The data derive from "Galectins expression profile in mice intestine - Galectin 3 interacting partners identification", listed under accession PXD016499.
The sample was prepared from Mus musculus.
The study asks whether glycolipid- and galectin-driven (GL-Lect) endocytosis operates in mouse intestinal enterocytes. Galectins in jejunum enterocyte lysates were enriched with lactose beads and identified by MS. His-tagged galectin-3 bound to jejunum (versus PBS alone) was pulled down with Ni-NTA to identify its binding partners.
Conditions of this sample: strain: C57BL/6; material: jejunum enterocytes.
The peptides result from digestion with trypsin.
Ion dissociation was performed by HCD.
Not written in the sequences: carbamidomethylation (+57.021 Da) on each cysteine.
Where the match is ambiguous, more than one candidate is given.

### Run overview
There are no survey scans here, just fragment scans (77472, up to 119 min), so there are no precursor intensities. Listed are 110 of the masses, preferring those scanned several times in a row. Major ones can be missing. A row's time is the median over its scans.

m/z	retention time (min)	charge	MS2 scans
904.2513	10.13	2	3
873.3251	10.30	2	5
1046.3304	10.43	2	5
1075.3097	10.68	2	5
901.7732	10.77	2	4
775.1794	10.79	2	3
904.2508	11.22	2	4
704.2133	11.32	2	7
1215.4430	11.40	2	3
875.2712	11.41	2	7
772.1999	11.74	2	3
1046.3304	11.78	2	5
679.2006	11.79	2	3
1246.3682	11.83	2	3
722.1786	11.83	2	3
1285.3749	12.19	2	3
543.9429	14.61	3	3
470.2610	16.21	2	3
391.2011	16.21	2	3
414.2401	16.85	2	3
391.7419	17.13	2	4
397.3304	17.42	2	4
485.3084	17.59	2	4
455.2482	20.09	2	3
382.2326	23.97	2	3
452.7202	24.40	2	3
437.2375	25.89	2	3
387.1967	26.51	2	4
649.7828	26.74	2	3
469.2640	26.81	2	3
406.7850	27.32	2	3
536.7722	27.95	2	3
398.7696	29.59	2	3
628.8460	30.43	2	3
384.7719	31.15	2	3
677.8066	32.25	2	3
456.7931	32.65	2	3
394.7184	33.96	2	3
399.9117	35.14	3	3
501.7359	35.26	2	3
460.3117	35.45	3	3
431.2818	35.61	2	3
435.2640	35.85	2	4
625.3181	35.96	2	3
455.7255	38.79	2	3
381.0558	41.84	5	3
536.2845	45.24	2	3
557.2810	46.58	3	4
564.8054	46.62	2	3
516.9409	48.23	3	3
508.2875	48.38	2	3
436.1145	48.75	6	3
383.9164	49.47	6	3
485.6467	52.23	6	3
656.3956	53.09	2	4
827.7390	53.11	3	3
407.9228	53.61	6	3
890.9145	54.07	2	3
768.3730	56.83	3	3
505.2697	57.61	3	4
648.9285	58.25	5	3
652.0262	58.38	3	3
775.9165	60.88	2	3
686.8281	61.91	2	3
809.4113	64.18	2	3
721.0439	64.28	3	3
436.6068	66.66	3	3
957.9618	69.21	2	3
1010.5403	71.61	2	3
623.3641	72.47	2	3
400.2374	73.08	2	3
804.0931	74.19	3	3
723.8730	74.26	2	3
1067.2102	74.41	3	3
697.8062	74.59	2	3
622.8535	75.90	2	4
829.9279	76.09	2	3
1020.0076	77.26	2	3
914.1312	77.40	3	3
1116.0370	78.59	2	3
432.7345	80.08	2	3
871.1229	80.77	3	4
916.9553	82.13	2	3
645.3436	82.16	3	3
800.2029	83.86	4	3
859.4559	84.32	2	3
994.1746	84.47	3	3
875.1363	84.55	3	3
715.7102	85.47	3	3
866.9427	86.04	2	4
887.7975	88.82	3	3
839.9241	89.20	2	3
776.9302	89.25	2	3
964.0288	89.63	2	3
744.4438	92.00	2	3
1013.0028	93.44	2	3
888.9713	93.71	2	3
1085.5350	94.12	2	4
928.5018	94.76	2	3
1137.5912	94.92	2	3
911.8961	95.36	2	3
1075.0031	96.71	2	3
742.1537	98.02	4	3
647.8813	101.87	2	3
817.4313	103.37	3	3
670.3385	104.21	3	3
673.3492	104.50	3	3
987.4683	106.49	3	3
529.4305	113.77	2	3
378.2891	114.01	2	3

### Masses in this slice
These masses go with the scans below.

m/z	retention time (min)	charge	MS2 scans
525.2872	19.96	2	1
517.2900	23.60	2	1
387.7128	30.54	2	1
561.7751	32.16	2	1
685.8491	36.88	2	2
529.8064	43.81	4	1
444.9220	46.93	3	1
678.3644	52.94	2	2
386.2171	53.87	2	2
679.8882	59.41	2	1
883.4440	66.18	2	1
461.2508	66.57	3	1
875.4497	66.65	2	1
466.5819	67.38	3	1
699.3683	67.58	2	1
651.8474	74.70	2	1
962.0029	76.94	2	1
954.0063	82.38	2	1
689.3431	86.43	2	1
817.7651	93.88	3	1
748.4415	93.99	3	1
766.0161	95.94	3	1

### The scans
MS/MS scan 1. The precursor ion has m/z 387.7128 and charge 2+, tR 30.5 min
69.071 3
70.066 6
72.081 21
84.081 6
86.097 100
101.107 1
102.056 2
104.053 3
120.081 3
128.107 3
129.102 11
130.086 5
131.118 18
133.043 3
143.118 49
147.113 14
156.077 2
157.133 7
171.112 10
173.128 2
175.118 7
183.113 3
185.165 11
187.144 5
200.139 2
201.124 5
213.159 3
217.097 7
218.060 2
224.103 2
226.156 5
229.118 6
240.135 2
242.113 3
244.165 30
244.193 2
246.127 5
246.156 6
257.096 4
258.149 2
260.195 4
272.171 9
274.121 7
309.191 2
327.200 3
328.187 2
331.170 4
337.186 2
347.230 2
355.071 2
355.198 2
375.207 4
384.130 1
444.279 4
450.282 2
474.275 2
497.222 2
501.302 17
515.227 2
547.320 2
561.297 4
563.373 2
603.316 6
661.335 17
Peptide candidates: {"ICGPSLK": "99%"}
Assigned peaks:
147.113 y1
260.195 y2
347.230 y3
444.279 y4
501.302 y5
661.335 y6
331.170 y6++
274.121 b2
515.227 b5
129.102 y1-H2O
130.086 y1-NH3
497.222 b5-H2O
246.127 a2
224.103 int. GPS-H2O
242.113 int. GPS
355.198 int. GPSL
70.066 Imm-P
84.081 Imm-K-NH3
86.097 Imm-L/I
101.107 Imm-K
133.043 Imm-C(cam)

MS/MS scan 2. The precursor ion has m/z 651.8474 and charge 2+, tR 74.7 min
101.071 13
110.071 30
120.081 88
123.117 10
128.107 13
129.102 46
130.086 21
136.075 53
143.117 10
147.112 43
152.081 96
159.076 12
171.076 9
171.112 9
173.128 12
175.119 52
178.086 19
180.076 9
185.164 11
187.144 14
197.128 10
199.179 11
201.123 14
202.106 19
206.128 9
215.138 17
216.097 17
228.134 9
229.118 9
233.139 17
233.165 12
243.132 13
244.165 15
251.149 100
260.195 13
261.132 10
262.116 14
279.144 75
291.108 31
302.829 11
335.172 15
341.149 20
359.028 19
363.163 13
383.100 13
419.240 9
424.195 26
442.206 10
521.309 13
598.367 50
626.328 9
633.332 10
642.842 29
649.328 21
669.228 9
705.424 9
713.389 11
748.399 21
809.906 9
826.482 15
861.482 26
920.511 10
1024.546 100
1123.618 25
Peptide candidates: {"[Acetyl]-HVYLVTELMR": "65%"}
Assigned peaks:
175.119 y1
419.240 y3
649.328 y5
748.399 y6
861.482 y7
1024.546 y8
1123.618 y9
180.076 b1
279.144 b2
442.206 b3
261.132 b2-H2O
424.195 b3-H2O
152.081 a1
251.149 a2
642.842 precursor-H2O++
173.128 int. VT-CO
201.123 int. VT
215.138 int. EL-CO
243.132 int. EL
110.071 Imm-H
136.075 Imm-Y

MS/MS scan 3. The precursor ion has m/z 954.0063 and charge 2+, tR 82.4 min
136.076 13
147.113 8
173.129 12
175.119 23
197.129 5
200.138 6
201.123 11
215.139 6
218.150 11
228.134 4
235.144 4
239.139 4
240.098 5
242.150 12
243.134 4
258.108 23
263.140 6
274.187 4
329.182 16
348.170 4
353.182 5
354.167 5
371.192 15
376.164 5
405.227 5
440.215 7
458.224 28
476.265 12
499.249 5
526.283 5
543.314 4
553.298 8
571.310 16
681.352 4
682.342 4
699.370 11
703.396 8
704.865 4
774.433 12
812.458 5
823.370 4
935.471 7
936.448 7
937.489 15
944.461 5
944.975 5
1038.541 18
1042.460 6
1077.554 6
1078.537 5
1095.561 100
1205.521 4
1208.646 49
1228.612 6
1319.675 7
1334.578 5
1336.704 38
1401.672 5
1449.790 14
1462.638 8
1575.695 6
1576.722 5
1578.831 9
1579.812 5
Peptide candidates: {"SLQELQIGTYANIAMVR": "99%"}
Assigned peaks:
175.119 y1
274.187 y2
405.227 y3
476.265 y4
703.396 y6
774.433 y7
937.489 y8
1038.541 y9
1095.561 y10
1208.646 y11
1336.704 y12
1449.790 y13
1578.831 y14
201.123 b2
329.182 b3
458.224 b4
571.310 b5
699.370 b6
812.458 b7
1077.554 y10-H2O
1078.537 y10-NH3
1319.675 y12-NH3
440.215 b4-H2O
553.298 b5-H2O
681.352 b6-H2O
682.342 b6-NH3
173.129 a2
543.314 a5
200.138 int. NI-CO
215.139 int. EL-CO
228.134 int. NI
240.098 int. QE-H2O
242.150 int. LQ
243.134 int. EL
258.108 int. QE
353.182 int. LQE-H2O
371.192 int. LQE
499.249 int. QELQ
136.076 Imm-Y

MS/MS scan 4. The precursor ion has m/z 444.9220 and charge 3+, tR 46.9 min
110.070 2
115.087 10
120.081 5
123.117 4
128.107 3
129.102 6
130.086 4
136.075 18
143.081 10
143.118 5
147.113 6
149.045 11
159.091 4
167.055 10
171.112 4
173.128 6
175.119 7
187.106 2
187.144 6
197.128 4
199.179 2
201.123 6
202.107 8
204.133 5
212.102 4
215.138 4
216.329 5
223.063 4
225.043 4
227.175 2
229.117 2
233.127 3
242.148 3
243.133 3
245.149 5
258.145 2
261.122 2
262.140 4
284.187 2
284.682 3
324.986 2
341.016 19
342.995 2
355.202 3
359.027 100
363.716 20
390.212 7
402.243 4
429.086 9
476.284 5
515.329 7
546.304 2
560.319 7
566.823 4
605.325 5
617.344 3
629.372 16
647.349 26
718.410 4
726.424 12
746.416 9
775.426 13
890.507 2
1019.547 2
Peptide candidates: {"VTLEYRPVIDK": "90%"}
Assigned peaks:
147.113 y1
262.140 y2
890.507 y7
1019.547 y8
566.823 y9++
617.344 y10++
201.123 b2
129.102 y1-H2O
130.086 y1-NH3
173.128 a2
136.075 Imm-Y

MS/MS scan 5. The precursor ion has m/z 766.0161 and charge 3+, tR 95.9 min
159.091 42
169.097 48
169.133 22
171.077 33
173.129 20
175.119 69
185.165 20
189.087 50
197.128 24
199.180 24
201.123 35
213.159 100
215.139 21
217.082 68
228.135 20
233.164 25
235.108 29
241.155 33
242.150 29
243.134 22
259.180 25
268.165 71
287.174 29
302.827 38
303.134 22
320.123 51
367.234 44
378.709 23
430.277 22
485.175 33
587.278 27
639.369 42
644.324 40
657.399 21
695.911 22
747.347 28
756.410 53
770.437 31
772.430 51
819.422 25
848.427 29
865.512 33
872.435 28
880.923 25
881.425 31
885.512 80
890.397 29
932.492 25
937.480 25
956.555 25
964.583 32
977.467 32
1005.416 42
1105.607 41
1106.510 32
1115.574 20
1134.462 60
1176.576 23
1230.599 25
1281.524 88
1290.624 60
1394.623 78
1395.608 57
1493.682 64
Peptide candidates: {"TDFGDPAVVLFEDMDFQGHR": "99%"}
Assigned peaks:
175.119 y1
644.324 y5
890.397 y7
1005.416 y8
1134.462 y9
1281.524 y10
1394.623 y11
1493.682 y12
747.347 y12++
880.923 y15++
217.082 b2
189.087 a2
268.165 int. PAV
320.123 int. DFG
367.234 int. PAVV
881.425 y15++ isotope

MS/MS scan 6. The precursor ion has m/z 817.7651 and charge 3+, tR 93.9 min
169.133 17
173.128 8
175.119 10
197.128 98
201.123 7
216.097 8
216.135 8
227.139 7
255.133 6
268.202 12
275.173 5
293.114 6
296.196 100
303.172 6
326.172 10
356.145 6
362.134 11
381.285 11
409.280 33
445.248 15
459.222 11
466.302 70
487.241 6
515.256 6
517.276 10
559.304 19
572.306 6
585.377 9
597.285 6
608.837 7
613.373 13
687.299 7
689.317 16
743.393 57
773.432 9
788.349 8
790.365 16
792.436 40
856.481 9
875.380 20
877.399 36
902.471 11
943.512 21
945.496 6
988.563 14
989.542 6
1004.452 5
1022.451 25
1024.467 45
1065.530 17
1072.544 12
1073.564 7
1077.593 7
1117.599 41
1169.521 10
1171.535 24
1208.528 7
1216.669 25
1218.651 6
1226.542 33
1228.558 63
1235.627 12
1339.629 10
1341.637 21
Peptide candidates: no reliable match

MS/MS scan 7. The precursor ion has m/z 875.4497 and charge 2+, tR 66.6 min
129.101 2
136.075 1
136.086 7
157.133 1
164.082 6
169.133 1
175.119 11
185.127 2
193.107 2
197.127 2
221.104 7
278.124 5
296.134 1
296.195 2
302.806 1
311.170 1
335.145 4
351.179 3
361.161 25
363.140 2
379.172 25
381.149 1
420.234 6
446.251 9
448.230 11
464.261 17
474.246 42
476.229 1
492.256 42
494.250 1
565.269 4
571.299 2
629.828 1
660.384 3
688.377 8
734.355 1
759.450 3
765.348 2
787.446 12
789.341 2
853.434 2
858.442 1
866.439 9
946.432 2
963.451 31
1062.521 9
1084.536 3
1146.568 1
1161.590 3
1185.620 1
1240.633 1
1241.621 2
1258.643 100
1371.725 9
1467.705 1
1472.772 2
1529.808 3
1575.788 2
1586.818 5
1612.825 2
Peptide candidates: {"[Delta:H(2)C(2)]-HGGTIPVVPTAEFQDR": "90%"}
Assigned peaks:
175.119 y1
565.269 y4
765.348 y6
963.451 y8
1062.521 y9
1161.590 y10
1258.643 y11
629.828 y11++
1371.725 y12
1472.772 y13
1529.808 y14
1586.818 y15
164.082 b1
221.104 b2
278.124 b3
379.172 b4
492.256 b5
688.377 b7
787.446 b8
1185.620 b12
1575.788 b15
946.432 y8-NH3
1240.633 y11-H2O
1241.621 y11-NH3
361.161 b4-H2O
474.246 b5-H2O
571.299 b6-H2O
136.086 a1
193.107 a2
351.179 a4
464.261 a5
660.384 a7
759.450 a8
866.439 precursor-H2O++
169.133 int. PV-CO
197.127 int. PV
296.195 int. PVV

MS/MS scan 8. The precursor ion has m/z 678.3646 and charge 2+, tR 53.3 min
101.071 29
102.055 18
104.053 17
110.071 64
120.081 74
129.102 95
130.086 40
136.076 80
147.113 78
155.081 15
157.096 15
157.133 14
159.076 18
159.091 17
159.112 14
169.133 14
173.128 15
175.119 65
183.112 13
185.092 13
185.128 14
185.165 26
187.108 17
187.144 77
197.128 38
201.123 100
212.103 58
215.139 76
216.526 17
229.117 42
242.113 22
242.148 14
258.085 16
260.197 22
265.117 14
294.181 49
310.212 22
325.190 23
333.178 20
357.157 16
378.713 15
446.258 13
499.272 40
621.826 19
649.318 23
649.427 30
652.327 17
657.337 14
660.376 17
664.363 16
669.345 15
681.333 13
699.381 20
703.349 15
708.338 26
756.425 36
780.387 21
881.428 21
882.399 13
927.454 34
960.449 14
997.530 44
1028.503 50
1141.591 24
Peptide candidates: {"ITITFQDKDFK": "99%"}
Assigned peaks:
147.113 y1
294.181 y2
652.327 y5
780.387 y6
927.454 y7
1028.503 y8
1141.591 y9
621.826 y10++
215.139 b2
129.102 y1-H2O
130.086 y1-NH3
197.128 b2-H2O
310.212 b3-H2O
187.144 a2
101.071 Imm-Q
120.081 Imm-F

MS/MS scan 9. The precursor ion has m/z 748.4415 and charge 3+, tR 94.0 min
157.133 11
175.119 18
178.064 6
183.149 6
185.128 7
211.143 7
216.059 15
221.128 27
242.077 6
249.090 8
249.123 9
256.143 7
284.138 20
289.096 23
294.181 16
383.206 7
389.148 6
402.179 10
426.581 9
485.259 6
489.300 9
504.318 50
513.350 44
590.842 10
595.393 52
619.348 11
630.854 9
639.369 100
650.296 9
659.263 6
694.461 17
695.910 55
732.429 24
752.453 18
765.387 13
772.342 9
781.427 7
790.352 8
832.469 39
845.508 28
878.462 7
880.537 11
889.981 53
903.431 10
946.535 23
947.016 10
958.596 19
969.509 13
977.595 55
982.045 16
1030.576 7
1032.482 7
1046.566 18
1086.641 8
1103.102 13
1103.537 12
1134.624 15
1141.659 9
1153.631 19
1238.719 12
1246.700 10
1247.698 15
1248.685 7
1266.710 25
Peptide candidates: {"AIGSQIRDQLALPWVPPLLR": "90%"}
Assigned peaks:
175.119 y1
595.393 y5
694.461 y6
880.537 y7
977.595 y8
489.300 y8++
1086.641 y19++
185.128 b2
969.509 b9
485.259 b9++
1153.631 b11
1266.710 b12
157.133 a2
1238.719 a12
383.206 int. PWV
Probable second peptide in the scan: TFCQLILDPIFK [z=2] - b2 249.123, y2 294.181, y4 504.318, y5 619.348, b5 650.296, y6 732.429, y7 845.508, y8 958.596

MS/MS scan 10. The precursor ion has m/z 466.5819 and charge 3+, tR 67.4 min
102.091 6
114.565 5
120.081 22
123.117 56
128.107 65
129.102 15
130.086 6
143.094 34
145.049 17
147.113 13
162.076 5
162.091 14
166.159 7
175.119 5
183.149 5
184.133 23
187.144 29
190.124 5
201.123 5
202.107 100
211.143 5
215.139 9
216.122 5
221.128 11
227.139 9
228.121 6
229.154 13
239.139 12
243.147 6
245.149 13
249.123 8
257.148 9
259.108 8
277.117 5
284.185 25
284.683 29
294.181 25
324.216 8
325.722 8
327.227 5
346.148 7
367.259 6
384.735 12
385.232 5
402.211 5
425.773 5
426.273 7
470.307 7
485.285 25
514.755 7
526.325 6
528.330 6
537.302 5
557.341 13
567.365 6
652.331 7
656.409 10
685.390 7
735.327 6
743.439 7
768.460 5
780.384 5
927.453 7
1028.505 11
Against scan 8, this peptide measures about 42.01 Da heavier. Recurring here: scan 8's y1, y2, y5, y6, y7 and y8. Shifted by that mass: that scan's b2 to 257.148.
Peptide candidates: {"[Acetyl]-ITITFQDKDFK": "80%"}
Assigned peaks:
147.113 y1
294.181 y2
537.302 y4
652.331 y5
780.384 y6
927.453 y7
1028.505 y8
514.755 y8++
257.148 b2
129.102 y1-H2O
130.086 y1-NH3
239.139 b2-H2O
128.107 a1
229.154 a2
120.081 Imm-F

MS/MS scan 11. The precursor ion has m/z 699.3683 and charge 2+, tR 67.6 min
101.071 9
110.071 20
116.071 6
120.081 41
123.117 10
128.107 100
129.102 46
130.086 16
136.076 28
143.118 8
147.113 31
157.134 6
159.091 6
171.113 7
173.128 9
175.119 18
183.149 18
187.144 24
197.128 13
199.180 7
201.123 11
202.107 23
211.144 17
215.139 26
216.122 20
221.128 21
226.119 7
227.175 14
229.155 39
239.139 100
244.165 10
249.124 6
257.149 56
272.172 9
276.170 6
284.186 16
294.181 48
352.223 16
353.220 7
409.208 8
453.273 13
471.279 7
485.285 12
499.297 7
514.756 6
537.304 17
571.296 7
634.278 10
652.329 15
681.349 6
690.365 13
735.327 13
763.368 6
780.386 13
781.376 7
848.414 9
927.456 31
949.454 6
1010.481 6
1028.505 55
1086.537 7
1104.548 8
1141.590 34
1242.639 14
Against scan 8, this peptide measures about 42.01 Da heavier. The peaks in common include that scan's y1, y2, y5, y6, y7, y8 and y9. Shifted by that mass: scan 8's b2 to 257.149.
Peptide candidates: {"[Acetyl]-ITITFQDKDFK": "85%"}
Assigned peaks:
147.113 y1
294.181 y2
409.208 y3
537.304 y4
652.329 y5
780.386 y6
927.456 y7
1028.505 y8
514.756 y8++
1141.590 y9
571.296 y9++
1242.639 y10
257.149 b2
471.279 b4
1104.548 b9
129.102 y1-H2O
130.086 y1-NH3
276.170 y2-H2O
763.368 y6-NH3
239.139 b2-H2O
352.223 b3-H2O
453.273 b4-H2O
1086.537 b9-H2O
128.107 a1
229.155 a2
690.365 precursor-H2O++
187.144 int. TI-CO
197.128 int. TI-H2O
215.139 int. TI
221.128 int. TF-CO
249.124 int. TF
101.071 Imm-Q
120.081 Imm-F

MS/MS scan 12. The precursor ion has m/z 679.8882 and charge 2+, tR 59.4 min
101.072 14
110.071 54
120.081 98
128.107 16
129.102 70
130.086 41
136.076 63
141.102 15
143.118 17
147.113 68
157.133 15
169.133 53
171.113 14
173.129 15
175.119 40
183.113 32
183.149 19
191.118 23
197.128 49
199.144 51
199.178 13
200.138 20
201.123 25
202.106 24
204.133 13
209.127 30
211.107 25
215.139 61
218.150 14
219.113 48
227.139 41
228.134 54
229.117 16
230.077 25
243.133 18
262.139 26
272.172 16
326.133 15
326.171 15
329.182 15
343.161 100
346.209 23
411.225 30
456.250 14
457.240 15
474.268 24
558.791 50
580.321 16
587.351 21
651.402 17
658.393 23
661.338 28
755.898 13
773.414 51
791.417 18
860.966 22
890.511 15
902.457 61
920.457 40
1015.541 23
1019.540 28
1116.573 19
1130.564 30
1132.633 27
Compared with scan 4, this peptide measures about 26.02 Da heavier. Recurring here: that scan's y1, y2 and y7. Shifted by that mass: that scan's b2 to 227.139.
Peptide candidates: {"[Delta:H(2)C(2)]-VTLEYRPVIDK": "85%"}
Assigned peaks:
147.113 y1
262.139 y2
890.511 y7
1132.633 y9
227.139 b2
129.102 y1-H2O
130.086 y1-NH3
209.127 b2-H2O
199.144 a2
136.076 Imm-Y

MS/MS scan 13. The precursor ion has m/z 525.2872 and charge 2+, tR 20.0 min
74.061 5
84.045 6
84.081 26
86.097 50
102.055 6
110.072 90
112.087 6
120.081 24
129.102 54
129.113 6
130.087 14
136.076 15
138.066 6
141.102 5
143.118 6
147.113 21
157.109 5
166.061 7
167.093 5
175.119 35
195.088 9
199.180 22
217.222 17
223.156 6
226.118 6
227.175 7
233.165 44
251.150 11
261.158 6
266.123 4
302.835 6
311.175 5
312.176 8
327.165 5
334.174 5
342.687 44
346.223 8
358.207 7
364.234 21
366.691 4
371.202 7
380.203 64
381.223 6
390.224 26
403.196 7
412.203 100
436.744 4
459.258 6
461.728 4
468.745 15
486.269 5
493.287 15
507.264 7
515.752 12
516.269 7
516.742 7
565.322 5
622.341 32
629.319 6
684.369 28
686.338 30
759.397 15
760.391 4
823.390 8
Peptide candidates: {"ILHGGM[Oxidation]IHR": "99%"}
Assigned peaks:
175.119 y1
312.176 y2
629.319 y5
686.338 y6
412.203 y7++
468.745 y8++
227.175 b2
364.234 b3
157.109 y1-H2O
565.322 y5-CH4SO
622.341 y6-CH4SO
759.397 y7-CH4SO
380.203 y7-CH4SO++
436.744 y8-CH4SO++
346.223 b3-H2O
199.180 a2
493.287 precursor-CH4SO++
86.097 Imm-L/I
110.072 Imm-H
112.087 Imm-R-NH3
129.113 Imm-R

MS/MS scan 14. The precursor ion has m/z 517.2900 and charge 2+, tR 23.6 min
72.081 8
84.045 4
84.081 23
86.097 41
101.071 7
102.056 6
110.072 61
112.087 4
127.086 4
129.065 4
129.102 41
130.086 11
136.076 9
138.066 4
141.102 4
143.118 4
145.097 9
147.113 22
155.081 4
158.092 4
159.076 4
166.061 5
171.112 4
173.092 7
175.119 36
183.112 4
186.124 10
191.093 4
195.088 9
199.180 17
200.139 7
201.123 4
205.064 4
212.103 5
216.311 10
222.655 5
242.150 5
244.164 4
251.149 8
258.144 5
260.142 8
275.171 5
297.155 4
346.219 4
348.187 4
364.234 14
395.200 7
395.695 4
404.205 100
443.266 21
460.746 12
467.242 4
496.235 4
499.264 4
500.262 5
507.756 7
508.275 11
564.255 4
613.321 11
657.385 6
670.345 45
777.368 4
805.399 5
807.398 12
Against scan 13, this peptide measures about 15.99 Da lighter. Recurring here: that scan's b3 and y1. Shifted by that mass, divided by the ion's charge: scan 13's y5 to 613.321, y6 to 670.345, y7++ to 404.205, y8++ to 460.746.
Peptide candidates: {"ILHGGMIHR": "99%"}
Assigned peaks:
175.119 y1
613.321 y5
670.345 y6
807.398 y7
404.205 y7++
460.746 y8++
364.234 b3
158.092 y1-NH3
395.695 y7-NH3++
199.180 a2
195.088 int. HG
251.149 int. LH
86.097 Imm-L/I
110.072 Imm-H
112.087 Imm-R-NH3

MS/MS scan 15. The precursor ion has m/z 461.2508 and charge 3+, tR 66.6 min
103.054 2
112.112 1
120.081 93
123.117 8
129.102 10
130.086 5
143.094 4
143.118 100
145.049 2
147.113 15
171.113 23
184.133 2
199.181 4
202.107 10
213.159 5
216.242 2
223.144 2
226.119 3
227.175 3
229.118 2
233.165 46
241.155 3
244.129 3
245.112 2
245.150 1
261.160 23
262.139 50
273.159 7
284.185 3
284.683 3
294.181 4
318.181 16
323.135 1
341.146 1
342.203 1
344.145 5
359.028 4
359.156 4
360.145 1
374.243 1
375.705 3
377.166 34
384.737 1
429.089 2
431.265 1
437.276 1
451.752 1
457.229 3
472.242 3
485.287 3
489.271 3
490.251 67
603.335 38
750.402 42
Peptide candidates: {"[Delta:H(2)C(2)]-ITITFQDKDFK": "25%"}
Assigned peaks:
147.113 y1
294.181 y2
241.155 b2
129.102 y1-H2O
130.086 y1-NH3
223.144 b2-H2O
437.276 b4-H2O
112.112 a1
213.159 a2
120.081 Imm-F

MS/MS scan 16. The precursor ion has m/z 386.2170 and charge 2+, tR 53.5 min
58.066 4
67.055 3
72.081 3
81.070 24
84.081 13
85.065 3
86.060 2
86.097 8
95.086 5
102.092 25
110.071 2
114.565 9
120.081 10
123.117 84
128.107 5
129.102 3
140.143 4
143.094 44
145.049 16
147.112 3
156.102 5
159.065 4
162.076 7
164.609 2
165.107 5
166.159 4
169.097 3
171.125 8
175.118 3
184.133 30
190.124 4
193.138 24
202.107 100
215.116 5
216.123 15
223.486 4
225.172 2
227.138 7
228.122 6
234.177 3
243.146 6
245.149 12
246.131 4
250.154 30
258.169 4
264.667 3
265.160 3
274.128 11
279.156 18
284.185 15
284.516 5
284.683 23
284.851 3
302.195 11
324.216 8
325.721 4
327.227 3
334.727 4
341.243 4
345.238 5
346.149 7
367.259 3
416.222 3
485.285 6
Peptide candidates: unassigned

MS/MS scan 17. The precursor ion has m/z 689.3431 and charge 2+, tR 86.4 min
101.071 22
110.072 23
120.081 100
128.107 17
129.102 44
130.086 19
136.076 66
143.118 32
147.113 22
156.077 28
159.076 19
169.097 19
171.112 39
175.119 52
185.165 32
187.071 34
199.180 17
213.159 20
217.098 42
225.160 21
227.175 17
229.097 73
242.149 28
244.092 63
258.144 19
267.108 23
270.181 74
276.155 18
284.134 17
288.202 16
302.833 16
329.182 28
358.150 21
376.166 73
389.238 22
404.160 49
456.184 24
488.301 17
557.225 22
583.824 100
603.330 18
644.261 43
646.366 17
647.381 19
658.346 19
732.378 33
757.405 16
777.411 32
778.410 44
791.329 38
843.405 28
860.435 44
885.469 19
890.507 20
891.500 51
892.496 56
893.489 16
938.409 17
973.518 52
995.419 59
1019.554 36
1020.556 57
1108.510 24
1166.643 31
Peptide candidates: {"LGVLGFFSTGDQH": "99%"}
Assigned peaks:
156.077 y1
284.134 y2
456.184 y4
557.225 y5
644.261 y6
791.329 y7
995.419 y9
1108.510 y10
171.112 b2
270.181 b3
267.108 y2-NH3
143.118 a2
101.071 Imm-Q
110.072 Imm-H
120.081 Imm-F

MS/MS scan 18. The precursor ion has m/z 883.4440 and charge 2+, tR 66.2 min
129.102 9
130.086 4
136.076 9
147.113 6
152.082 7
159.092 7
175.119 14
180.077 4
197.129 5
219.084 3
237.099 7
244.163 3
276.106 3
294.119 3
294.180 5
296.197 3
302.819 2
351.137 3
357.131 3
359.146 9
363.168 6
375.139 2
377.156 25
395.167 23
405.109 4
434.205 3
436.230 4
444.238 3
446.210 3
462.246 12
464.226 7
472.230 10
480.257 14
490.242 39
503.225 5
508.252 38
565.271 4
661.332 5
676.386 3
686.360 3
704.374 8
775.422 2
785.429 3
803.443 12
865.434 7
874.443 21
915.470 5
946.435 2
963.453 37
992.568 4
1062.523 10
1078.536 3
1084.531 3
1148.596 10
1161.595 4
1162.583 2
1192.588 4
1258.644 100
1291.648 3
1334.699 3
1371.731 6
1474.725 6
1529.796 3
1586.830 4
Against scan 7, this peptide measures about 15.99 Da heavier. The peaks in common include scan 7's y4, y8, y9, y10, y11, y12, y14 and y15. Moved by the same mass: scan 7's b1 to 180.077, b2 to 237.099, b3 to 294.119, b4 to 395.167, b5 to 508.252.
Peptide candidates: {"[Acetyl]-HGGTIPVVPTAEFQDR": "90%"}
Assigned peaks:
175.119 y1
565.271 y4
963.453 y8
1062.523 y9
1161.595 y10
1258.644 y11
1371.731 y12
1529.796 y14
1586.830 y15
180.077 b1
237.099 b2
294.119 b3
395.167 b4
508.252 b5
704.374 b7
803.443 b8
946.435 y8-NH3
276.106 b3-H2O
377.156 b4-H2O
490.242 b5-H2O
785.429 b8-H2O
152.082 a1
480.257 a5
874.443 precursor-H2O++
197.129 int. PV
296.197 int. PVV

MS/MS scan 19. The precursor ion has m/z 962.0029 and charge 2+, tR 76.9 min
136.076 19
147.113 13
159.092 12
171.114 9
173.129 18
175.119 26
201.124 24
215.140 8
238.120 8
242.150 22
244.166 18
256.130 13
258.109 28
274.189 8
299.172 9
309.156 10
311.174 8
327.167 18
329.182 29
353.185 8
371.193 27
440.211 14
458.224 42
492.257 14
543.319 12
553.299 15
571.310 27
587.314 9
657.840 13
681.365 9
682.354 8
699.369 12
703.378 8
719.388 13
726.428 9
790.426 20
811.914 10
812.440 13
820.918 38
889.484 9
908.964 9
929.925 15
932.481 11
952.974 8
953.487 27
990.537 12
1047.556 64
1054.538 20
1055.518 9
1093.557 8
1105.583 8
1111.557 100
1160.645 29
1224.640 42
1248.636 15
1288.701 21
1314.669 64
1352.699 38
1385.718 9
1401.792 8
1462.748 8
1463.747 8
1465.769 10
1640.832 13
Against scan 3, this peptide measures about 15.99 Da heavier. Shared peaks include scan 3's b2, b3, b4, b5, b6, y1 and y2. Shifted by that mass: that scan's y4 to 492.257, y6 to 719.388, y7 to 790.426, y8 to 953.487, y9 to 1054.538.
Peptide candidates: {"SLQELQIGTYANIAM[Oxidation]VR": "99%"}
Assigned peaks:
175.119 y1
274.189 y2
492.257 y4
719.388 y6
790.426 y7
953.487 y8
1054.538 y9
1111.557 y10
1224.640 y11
1352.699 y12
201.124 b2
329.182 b3
458.224 b4
571.310 b5
699.369 b6
726.428 y7-CH4SO
889.484 y8-CH4SO
990.537 y9-CH4SO
1047.556 y10-CH4SO
1093.557 y10-H2O
1160.645 y11-CH4SO
1288.701 y12-CH4SO
1401.792 y13-CH4SO
311.174 b3-H2O
440.211 b4-H2O
553.299 b5-H2O
681.365 b6-H2O
173.129 a2
171.114 int. IG
242.150 int. LQ
258.109 int. QE
299.172 int. QIG
353.185 int. LQE-H2O
371.193 int. LQE
136.076 Imm-Y

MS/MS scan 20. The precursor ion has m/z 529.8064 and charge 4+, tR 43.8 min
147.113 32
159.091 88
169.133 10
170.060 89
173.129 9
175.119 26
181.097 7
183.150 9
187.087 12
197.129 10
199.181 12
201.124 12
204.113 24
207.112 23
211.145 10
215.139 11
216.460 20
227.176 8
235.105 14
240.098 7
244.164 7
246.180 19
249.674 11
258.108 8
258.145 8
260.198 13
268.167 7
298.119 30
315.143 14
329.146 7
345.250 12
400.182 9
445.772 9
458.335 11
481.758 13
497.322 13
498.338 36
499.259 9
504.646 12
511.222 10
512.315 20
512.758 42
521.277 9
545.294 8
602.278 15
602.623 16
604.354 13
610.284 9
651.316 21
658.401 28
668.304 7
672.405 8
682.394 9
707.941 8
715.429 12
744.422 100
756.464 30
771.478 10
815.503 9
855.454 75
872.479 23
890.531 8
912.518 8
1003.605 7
Peptide candidates: {"YAEQLPVAQIIHQKPKPR": "90%"}
Assigned peaks:
175.119 y1
497.322 y4
890.531 y7
445.772 y7++
1003.605 y8
658.401 y11++
707.941 y12++
756.464 y13++
504.646 y13+++
235.105 b2
207.112 a2

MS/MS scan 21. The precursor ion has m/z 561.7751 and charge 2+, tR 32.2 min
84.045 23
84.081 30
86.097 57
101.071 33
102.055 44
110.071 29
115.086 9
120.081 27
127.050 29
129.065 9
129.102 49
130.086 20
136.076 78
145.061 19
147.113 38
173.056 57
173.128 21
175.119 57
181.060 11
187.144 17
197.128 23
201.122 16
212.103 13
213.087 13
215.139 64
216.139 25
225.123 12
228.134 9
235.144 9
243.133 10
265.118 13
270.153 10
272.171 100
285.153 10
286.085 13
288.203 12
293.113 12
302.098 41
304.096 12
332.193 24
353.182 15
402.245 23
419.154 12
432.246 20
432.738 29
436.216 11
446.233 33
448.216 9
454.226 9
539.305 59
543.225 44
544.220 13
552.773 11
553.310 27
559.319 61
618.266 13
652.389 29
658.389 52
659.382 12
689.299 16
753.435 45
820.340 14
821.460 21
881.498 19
Peptide candidates: {"GDEYVINGQK": "99%"}
Assigned peaks:
147.113 y1
332.193 y3
446.233 y4
559.319 y5
658.389 y6
173.056 b2
302.098 b3
129.102 y1-H2O
130.086 y1-NH3
145.061 a2
552.773 precursor-H2O++
285.153 int. ING
84.045 Imm-E-H2O
84.081 Imm-K-NH3
86.097 Imm-L/I
101.071 Imm-Q
102.055 Imm-E
136.076 Imm-Y
Probable second peptide in the scan: ELQTLHNLR [z=2] - y1 175.119, b2 243.133, y2 288.203, y3 402.245, y4 539.305, y5 652.389, y6 753.435, y7 881.498

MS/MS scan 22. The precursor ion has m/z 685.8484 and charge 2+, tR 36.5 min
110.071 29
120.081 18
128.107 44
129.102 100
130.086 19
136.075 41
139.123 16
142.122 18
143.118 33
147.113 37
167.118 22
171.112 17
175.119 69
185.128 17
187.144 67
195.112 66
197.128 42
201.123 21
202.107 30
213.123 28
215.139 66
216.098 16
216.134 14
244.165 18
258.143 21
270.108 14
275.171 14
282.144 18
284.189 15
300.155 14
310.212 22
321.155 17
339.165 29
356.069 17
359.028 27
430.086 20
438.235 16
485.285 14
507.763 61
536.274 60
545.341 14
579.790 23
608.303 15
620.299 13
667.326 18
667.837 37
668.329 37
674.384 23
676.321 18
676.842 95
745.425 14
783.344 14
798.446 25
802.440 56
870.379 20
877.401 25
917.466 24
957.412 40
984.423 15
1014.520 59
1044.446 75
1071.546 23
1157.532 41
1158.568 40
Peptide candidates: {"[Acetyl]-LGSGPDGAEEIKR": "85%"}
Assigned peaks:
175.119 y1
545.341 y4
674.384 y5
745.425 y6
802.440 y7
917.466 y8
1014.520 y9
507.763 y9++
1071.546 y10
536.274 y10++
1158.568 y11
579.790 y11++
608.303 y12++
213.123 b2
300.155 b3
195.112 b2-H2O
282.144 b3-H2O
339.165 b4-H2O
128.107 a1
185.128 a2
676.842 precursor-H2O++
270.108 int. GPD

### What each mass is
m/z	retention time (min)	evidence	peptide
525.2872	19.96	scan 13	ILHGGM[Oxidation]IHR
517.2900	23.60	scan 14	ILHGGMIHR
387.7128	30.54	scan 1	ICGPSLK
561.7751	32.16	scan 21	GDEYVINGQK
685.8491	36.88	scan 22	[Acetyl]-LGSGPDGAEEIKR
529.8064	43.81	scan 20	YAEQLPVAQIIHQKPKPR
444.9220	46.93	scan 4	VTLEYRPVIDK
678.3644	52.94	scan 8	ITITFQDKDFK
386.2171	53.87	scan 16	unknown
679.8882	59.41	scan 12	[Delta:H(2)C(2)]-VTLEYRPVIDK
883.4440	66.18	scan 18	[Acetyl]-HGGTIPVVPTAEFQDR
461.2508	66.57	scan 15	[Delta:H(2)C(2)]-ITITFQDKDFK (only a guess)
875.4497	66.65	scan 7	[Delta:H(2)C(2)]-HGGTIPVVPTAEFQDR
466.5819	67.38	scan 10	[Acetyl]-ITITFQDKDFK (uncertain)
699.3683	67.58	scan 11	[Acetyl]-ITITFQDKDFK
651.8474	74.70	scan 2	[Acetyl]-HVYLVTELMR (uncertain)
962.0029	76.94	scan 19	SLQELQIGTYANIAM[Oxidation]VR
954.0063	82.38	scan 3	SLQELQIGTYANIAMVR
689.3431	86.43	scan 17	LGVLGFFSTGDQH
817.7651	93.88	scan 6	unknown
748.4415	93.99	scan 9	AIGSQIRDQLALPWVPPLLR
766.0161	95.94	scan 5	TDFGDPAVVLFEDMDFQGHR